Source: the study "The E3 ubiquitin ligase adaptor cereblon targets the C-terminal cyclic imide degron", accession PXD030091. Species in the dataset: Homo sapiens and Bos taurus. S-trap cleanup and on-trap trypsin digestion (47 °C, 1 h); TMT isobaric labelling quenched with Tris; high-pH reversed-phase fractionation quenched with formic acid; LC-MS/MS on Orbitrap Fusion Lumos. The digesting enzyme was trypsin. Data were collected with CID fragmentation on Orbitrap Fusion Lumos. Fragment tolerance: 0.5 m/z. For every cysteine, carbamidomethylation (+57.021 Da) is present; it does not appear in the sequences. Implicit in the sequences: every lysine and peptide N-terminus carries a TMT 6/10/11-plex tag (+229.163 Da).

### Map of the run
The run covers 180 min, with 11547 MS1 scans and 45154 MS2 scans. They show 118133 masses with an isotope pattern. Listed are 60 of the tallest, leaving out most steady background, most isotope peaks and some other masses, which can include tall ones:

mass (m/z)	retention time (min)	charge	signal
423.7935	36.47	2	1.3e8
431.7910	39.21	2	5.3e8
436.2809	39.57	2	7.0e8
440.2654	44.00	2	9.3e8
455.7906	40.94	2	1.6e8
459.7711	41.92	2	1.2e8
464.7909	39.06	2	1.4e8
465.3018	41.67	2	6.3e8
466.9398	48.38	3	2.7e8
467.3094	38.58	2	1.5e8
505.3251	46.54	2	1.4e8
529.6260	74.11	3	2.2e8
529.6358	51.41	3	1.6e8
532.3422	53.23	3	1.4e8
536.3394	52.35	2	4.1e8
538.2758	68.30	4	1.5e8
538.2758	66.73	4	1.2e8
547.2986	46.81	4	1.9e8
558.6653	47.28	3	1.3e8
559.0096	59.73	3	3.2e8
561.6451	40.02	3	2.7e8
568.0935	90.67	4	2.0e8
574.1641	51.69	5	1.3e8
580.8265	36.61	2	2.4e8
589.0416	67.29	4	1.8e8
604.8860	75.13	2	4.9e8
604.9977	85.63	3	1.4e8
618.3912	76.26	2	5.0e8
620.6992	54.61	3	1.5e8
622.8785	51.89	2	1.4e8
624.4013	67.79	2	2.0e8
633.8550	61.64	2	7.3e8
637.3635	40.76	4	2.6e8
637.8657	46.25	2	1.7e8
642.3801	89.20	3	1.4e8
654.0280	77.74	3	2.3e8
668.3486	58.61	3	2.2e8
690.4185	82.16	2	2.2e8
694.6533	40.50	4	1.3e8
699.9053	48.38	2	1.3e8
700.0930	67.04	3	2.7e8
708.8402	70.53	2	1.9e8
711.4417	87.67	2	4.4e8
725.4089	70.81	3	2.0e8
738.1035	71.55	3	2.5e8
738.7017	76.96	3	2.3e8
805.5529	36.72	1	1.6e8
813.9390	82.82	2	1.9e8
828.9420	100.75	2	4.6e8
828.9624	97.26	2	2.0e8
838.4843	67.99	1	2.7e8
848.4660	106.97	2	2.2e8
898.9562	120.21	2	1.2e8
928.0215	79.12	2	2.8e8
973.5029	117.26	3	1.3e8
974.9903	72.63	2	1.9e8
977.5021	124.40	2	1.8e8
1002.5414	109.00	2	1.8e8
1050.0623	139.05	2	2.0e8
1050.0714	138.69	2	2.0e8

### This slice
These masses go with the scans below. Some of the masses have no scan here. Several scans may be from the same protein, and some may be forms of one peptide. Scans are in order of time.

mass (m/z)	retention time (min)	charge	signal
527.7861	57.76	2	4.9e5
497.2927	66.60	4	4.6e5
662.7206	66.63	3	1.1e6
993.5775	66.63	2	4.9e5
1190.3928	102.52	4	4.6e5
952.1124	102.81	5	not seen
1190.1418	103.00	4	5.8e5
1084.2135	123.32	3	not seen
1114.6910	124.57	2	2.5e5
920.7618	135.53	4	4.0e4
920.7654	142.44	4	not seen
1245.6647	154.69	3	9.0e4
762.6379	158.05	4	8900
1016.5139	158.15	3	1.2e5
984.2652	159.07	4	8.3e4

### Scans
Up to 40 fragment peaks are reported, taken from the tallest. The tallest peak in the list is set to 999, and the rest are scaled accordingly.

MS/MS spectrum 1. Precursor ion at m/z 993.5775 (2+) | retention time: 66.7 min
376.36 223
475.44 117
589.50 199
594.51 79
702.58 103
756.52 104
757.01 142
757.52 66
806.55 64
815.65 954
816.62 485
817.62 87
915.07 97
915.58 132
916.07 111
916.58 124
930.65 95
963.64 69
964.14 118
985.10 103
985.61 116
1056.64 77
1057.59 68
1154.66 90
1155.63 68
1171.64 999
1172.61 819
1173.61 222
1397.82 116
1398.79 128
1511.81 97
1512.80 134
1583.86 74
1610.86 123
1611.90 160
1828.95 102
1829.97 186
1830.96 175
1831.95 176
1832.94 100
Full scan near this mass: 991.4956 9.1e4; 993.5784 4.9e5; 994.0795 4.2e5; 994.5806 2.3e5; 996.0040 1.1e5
Annotated peaks: 376.36 [y1], 475.44 [y2], 589.50 [y3], 702.58 [y4], 815.65 [y5], 930.65 [y6], 1056.64 [b6], 1171.64 [b7], 1397.82 [b9], 1511.81 [b10], 756.52 [b10^2], 1610.86 [b11], 1154.66 [b7-NH3], 816.62 [y5 iso1], 1155.63 [b7-NH3 iso1], 1172.61 [b7 iso1]
Matches: {"HLREYQDLLNVK": "99%"}

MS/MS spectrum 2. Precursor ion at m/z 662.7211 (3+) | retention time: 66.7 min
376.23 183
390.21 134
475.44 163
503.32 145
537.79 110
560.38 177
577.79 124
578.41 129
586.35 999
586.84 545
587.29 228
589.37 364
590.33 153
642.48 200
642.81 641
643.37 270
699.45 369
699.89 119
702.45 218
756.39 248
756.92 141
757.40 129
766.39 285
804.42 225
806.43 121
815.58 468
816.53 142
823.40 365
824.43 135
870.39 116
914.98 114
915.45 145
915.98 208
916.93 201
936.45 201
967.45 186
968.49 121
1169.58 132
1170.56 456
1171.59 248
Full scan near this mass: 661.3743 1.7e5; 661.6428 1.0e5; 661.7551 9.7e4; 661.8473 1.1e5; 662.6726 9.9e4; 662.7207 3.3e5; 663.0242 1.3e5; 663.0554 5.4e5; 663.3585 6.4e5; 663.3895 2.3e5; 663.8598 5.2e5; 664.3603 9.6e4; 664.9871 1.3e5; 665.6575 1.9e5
Same neutral mass as scan 1, at another charge and at about the same time. The peaks in common include scan 1's b10^2, y1, y2, y3, y4 and y5.
Annotated peaks: 376.23 [y1], 475.44 [y2], 589.37 [y3], 702.45 [y4], 815.58 [y5], 586.35 [b7^2], 642.81 [b8^2], 699.45 [b9^2], 756.39 [b10^2], 806.43 [b11^2], 537.79 [b11^3], 577.79 [b7-NH3^2 or b7-H2O^2], 590.33 [y3 iso1], 816.53 [y5 iso1]
Matches: {"HLREYQDLLNVK": "90%"}

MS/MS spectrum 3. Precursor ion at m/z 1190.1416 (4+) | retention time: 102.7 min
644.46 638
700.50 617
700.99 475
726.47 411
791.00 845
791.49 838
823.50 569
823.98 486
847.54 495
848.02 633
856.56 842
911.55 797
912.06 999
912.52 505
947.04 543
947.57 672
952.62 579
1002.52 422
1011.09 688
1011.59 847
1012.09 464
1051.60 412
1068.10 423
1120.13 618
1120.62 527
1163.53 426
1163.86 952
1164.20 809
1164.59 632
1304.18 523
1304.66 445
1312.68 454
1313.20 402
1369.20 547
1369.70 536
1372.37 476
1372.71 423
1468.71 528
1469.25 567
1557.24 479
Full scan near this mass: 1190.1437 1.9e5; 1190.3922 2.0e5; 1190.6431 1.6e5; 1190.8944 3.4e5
Annotated peaks: 644.46 [y6], 856.56 [y8], 1051.60 [y17^2], 1120.13 [y18^2], 1312.68 [y21^2], 1369.20 [y22^2], 1469.25 [y24^2], 700.50 [b2], 952.62 [b4], 726.47 [b8^2], 791.00 [b9^2], 847.54 [b10^2], 911.55 [b11^2], 947.04 [b12^2], 1011.09 [b13^2], 1557.24 [b22^2], 1372.37 [b29^3]
Matches: {"KLHDEEIQELQAQIQEQHVQ[Deamidated]IDMDVSKPDLTAALR": "45%", "KLHDEEIQELQAQIQEQHVQIDMDVSKPDLTAALR via the M+1 peak": "15%", "other": "40%"}

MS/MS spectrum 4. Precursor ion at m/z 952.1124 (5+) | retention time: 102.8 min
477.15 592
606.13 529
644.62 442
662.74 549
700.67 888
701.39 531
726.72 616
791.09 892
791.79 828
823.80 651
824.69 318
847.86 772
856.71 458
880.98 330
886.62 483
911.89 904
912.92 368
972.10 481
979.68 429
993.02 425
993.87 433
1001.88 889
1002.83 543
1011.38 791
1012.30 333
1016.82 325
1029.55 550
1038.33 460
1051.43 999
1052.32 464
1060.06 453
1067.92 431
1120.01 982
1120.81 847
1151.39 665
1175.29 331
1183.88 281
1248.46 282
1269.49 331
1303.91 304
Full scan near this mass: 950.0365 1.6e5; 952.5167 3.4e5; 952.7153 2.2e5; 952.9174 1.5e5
Annotated peaks: 644.62 [y6], 856.71 [y8], 1051.43 [y17^2], 701.39 [y17^3], 1183.88 [y19^2], 1248.46 [y20^2], 606.13 [b6^2], 791.09 [b9^2], 700.67 [b2 or y11^2], 1120.01 [y18^2 or b24^3]
Matches: {"KLHDEEIQELQAQIQEQHVQIDMDVSKPDLTAALR": "99%"}

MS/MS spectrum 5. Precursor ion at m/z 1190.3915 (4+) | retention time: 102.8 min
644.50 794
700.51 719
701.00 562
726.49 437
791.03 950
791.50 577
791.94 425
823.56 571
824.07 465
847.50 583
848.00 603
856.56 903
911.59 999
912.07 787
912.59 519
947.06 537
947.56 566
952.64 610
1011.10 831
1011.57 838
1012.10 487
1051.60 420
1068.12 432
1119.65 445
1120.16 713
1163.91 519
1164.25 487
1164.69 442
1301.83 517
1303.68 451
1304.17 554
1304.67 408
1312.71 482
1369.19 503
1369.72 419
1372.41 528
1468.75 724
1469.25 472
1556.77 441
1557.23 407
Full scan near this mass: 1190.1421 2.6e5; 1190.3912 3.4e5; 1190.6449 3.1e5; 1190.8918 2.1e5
Annotated peaks: 644.50 [y6], 856.56 [y8], 1051.60 [y17^2], 1120.16 [y18^2], 1312.71 [y21^2], 1369.19 [y22^2], 1468.75 [y24^2], 952.64 [b4], 726.49 [b8^2], 791.03 [b9^2], 847.50 [b10^2], 911.59 [b11^2], 947.06 [b12^2], 1011.10 [b13^2], 1556.77 [b22^2], 1372.41 [b29^3], 700.51 [b2 or y11^2]
Matches: {"KLHDEEIQELQAQIQEQHVQ[Deamidated]IDMDVSKPDLTAALR via the M+1 peak": "40%", "KLHDEEIQELQAQIQEQHVQIDMDVSKPDLTAALR via the M+2 peak": "10%", "KLHDEEIQELQAQIQ[Deamidated]EQHVQIDMDVSKPDLTAALR via the M+1 peak": "10%", "KLHDEEIQELQAQIQEQ[Deamidated]HVQIDMDVSKPDLTAALR via the M+1 peak": "10%", "other": "30%"}

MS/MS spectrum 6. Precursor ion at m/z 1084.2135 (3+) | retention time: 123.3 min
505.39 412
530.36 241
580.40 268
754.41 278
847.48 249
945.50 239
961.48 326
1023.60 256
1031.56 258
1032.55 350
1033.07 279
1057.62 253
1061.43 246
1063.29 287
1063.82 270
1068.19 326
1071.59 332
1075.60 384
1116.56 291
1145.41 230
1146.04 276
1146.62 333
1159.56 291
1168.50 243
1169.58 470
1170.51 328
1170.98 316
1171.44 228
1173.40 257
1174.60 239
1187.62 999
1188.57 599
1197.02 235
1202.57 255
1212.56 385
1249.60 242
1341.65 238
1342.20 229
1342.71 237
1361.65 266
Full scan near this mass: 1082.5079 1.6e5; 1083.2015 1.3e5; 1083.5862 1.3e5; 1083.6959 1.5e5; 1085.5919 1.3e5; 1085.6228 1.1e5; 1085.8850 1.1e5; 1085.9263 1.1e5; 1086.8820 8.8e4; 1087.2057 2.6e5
Annotated peaks: 505.39 [y2], 847.48 [y6], 1075.60 [y8], 1212.56 [y9], 1341.65 [y10], 1032.55 [y16^2], 1361.65 [y22^2], 530.36 [b2], 1187.62 [b8], 1202.57 [b18^2], 1057.62 [y8-H2O], 1023.60 [y16-H2O^2], 1116.56 [y18-H2O^2], 1071.59 [b7-NH3], 1169.58 [b8-H2O], 1159.56 [a8], 1170.51 [b8-H2O iso1], 1188.57 [b8 iso1]
Matches: {"WNPWSTSVPYTTFIEHPMAGVDEK": "90%"}

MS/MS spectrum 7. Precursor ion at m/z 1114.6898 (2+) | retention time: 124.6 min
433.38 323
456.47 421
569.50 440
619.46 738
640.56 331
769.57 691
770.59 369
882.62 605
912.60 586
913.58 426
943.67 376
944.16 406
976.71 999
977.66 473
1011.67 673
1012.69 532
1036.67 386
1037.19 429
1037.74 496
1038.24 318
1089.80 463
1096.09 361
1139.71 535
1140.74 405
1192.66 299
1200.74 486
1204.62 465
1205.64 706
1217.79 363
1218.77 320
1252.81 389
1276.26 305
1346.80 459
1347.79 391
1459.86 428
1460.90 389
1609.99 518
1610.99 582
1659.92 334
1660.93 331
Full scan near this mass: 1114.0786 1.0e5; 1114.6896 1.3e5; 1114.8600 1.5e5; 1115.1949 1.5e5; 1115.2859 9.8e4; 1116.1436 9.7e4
Annotated peaks: 433.38 [y2], 619.46 [y4], 976.71 [y5], 1089.80 [y6], 1217.79 [y7], 1346.80 [y8], 1459.86 [y9], 1659.92 [y11], 943.67 [y13^2], 456.47 [b2], 569.50 [b3], 640.56 [b4], 769.57 [b5], 882.62 [b6], 1011.67 [b7], 1139.71 [b8], 1252.81 [b9], 1609.99 [b10], 770.59 [b5 iso1], 977.66 [y5 iso1], 1012.69 [b7 iso1], 1140.74 [b8 iso1], 1218.77 [y7 iso1], 1347.79 [y8 iso1], 1460.90 [y9 iso1], 1610.99 [b10 iso1], 1660.93 [y11 iso1]
Matches: {"ILLAELEQLKGQ[Deamidated]GK": "95%"}

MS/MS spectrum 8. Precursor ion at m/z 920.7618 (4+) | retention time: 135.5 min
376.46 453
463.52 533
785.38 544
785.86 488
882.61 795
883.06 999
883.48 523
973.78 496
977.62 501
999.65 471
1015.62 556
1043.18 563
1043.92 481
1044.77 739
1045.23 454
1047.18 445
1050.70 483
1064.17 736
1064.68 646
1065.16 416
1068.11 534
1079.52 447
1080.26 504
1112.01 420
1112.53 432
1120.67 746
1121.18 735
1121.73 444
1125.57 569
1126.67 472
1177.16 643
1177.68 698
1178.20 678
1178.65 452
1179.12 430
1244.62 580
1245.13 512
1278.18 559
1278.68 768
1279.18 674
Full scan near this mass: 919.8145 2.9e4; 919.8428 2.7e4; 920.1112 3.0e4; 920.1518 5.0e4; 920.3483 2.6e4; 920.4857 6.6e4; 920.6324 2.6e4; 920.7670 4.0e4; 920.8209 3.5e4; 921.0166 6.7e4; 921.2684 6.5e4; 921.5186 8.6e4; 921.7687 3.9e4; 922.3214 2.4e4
Annotated peaks: 376.46 [y1], 463.52 [y2], 1125.57 [y8], 1112.53 [b8], 1064.17 [b17^2], 1120.67 [b18^2], 1178.20 [b19^2], 1278.68 [b21^2], 1126.67 [y8 iso1]
Matches: {"ISLPLPN[Deamidated]FSSLNLRETNLDSLPLVDTHSK": "35%", "ISLPLPNFSSLNLRETN[Deamidated]LDSLPLVDTHSK": "30%", "ISLPLPNFSSLN[Deamidated]LRETNLDSLPLVDTHSK": "15%", "other": "20%"}

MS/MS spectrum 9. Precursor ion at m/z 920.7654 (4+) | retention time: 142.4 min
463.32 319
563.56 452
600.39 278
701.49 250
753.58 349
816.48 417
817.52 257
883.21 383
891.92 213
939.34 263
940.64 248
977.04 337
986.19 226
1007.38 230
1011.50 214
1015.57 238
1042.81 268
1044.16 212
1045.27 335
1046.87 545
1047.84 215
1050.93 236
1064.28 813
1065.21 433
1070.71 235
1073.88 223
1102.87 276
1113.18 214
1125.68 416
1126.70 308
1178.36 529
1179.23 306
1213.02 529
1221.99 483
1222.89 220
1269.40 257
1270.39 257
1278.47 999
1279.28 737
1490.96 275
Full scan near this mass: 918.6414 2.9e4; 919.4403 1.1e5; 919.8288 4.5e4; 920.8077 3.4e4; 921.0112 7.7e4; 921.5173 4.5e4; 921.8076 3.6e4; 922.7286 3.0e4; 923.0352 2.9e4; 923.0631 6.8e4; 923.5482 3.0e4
Annotated peaks: 463.32 [y2], 600.39 [y3], 701.49 [y4], 816.48 [y5], 1125.68 [y8], 563.56 [y8^2], 1046.87 [y26^3], 753.58 [b5], 891.92 [b14^2], 1007.38 [b16^2], 1064.28 [b17^2], 1178.36 [b19^2], 1221.99 [b20^2], 1278.47 [b21^2], 1011.50 [y7-NH3], 940.64 [y15-H2O^2], 883.21 [b14-H2O^2], 1269.40 [b21-H2O^2], 817.52 [y5 iso1], 1126.70 [y8 iso1]
Matches: {"ISLPLPN[Deamidated]FSSLNLRETNLDSLPLVDTHSK": "35%", "ISLPLPNFSSLN[Deamidated]LRETNLDSLPLVDTHSK": "30%", "ISLPLPNFSSLNLRETN[Deamidated]LDSLPLVDTHSK": "15%", "other": "20%"}

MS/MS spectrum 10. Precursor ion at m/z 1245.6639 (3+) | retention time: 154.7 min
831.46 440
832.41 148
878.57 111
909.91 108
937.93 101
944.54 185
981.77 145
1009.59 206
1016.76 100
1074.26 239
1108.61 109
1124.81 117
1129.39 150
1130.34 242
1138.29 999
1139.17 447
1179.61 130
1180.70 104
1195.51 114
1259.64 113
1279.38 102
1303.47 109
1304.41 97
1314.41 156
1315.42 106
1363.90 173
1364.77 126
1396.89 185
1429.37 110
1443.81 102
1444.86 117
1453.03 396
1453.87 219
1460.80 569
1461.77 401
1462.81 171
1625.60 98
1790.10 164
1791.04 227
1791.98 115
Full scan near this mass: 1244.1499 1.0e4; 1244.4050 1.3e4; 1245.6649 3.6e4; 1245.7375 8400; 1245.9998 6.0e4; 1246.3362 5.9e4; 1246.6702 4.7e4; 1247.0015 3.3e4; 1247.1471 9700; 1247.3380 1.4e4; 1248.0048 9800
Annotated peaks: 878.57 [y5], 1009.59 [y6], 1108.61 [y7], 1179.61 [y8], 1460.80 [y11], 981.77 [y14^2], 1074.26 [y16^2], 1195.51 [y18^2], 1303.47 [y20^2], 1453.03 [y22^2], 1625.60 [y25^2], 831.46 [b6], 944.54 [b7], 1259.64 [b9], 1138.29 [b17^2], 1314.41 [b21^2], 1429.37 [b23^2], 1363.90 [y10 or b22^2], 1443.81 [y11-NH3 or y22-H2O^2], 832.41 [b6 iso1], 1180.70 [y8 iso1], 1461.77 [y11 iso1]
Matches: {"NAATEDLWESLENASGKPIAAVMNTWTK": "99%"}

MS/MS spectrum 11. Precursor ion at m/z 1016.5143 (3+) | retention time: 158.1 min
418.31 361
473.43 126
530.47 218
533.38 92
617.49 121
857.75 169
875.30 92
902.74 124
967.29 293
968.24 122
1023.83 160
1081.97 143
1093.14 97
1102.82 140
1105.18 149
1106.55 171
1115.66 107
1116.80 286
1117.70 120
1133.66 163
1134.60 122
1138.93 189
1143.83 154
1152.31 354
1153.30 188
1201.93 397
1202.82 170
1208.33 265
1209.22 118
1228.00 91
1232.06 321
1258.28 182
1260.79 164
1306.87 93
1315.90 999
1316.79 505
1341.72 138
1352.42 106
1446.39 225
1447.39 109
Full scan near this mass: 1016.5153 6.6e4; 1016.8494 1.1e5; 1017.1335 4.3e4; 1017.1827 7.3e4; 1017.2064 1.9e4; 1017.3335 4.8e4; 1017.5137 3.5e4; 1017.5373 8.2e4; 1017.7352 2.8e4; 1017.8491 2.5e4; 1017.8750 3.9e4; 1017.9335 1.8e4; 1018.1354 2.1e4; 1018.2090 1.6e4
Annotated peaks: 418.31 [y3], 533.38 [y4], 1115.66 [y9], 875.30 [y12^2], 1352.42 [y21^2], 902.74 [b12^2], 967.29 [b13^2], 1023.83 [b14^2], 1116.80 [b15^2], 1152.31 [b16^2], 1201.93 [b17^2], 1258.28 [b18^2], 1315.90 [b19^2], 1306.87 [b19-H2O^2]
Matches: {"DMSGTMGFNEFKELWAVLN[Deamidated]GWR": "98%"}

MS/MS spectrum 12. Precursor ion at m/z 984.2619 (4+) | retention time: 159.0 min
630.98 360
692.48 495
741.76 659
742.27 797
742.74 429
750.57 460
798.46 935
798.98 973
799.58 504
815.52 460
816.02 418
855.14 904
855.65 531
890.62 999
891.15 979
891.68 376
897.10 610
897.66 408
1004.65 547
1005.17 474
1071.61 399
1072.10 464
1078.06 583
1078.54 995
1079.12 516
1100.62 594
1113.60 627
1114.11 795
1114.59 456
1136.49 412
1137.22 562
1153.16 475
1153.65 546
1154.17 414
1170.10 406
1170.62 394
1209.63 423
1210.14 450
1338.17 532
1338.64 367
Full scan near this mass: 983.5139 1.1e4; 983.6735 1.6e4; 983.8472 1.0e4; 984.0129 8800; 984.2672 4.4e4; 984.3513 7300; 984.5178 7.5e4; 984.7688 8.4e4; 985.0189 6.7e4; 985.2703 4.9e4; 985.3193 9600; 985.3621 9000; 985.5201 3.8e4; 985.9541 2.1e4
Annotated peaks: nothing assigned
Matches: none found

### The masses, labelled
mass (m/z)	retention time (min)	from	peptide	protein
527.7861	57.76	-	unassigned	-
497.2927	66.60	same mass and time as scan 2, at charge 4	HLREYQDLLNVK	VIM (or a close relative)
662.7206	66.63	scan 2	HLREYQDLLNVK	VIM (or a close relative)
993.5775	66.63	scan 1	HLREYQDLLNVK	VIM (or a close relative)
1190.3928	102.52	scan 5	KLHDEEIQELQAQIQEQHVQ[Deamidated]IDMDVSKPDLTAALR via the M+1 peak (only a guess)	VIM, if the peptide is right
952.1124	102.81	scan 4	KLHDEEIQELQAQIQEQHVQIDMDVSKPDLTAALR	VIM
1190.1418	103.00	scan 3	KLHDEEIQELQAQIQEQHVQ[Deamidated]IDMDVSKPDLTAALR (only a guess)	VIM, if the peptide is right
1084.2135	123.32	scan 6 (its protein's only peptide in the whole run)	WNPWSTSVPYTTFIEHPMAGVDEK	TPRG1L (rests on one peptide)
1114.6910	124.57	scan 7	ILLAELEQLKGQ[Deamidated]GK	VIM
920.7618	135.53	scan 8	ISLPLPN[Deamidated]FSSLNLRETNLDSLPLVDTHSK (only a guess)	VIM, if the peptide is right
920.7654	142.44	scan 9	ISLPLPN[Deamidated]FSSLNLRETNLDSLPLVDTHSK (only a guess)	VIM, if the peptide is right
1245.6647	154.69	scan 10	NAATEDLWESLENASGKPIAAVMNTWTK	NPEPPS
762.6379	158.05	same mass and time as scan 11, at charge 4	DMSGTMGFNEFKELWAVLN[Deamidated]GWR	SRI
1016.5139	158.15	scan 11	DMSGTMGFNEFKELWAVLN[Deamidated]GWR	SRI
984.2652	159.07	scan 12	unassigned	-

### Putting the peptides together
- Scans 1, 2, 4 and 7: 3 peptides of Vimentin (VIM, P48616). These scans cover residues 130-143, 236-270 and 379-390 of its 466 residues. 1 of the peptides could also come from a close relative. Scans 3, 5, 8 and 9 may belong here too.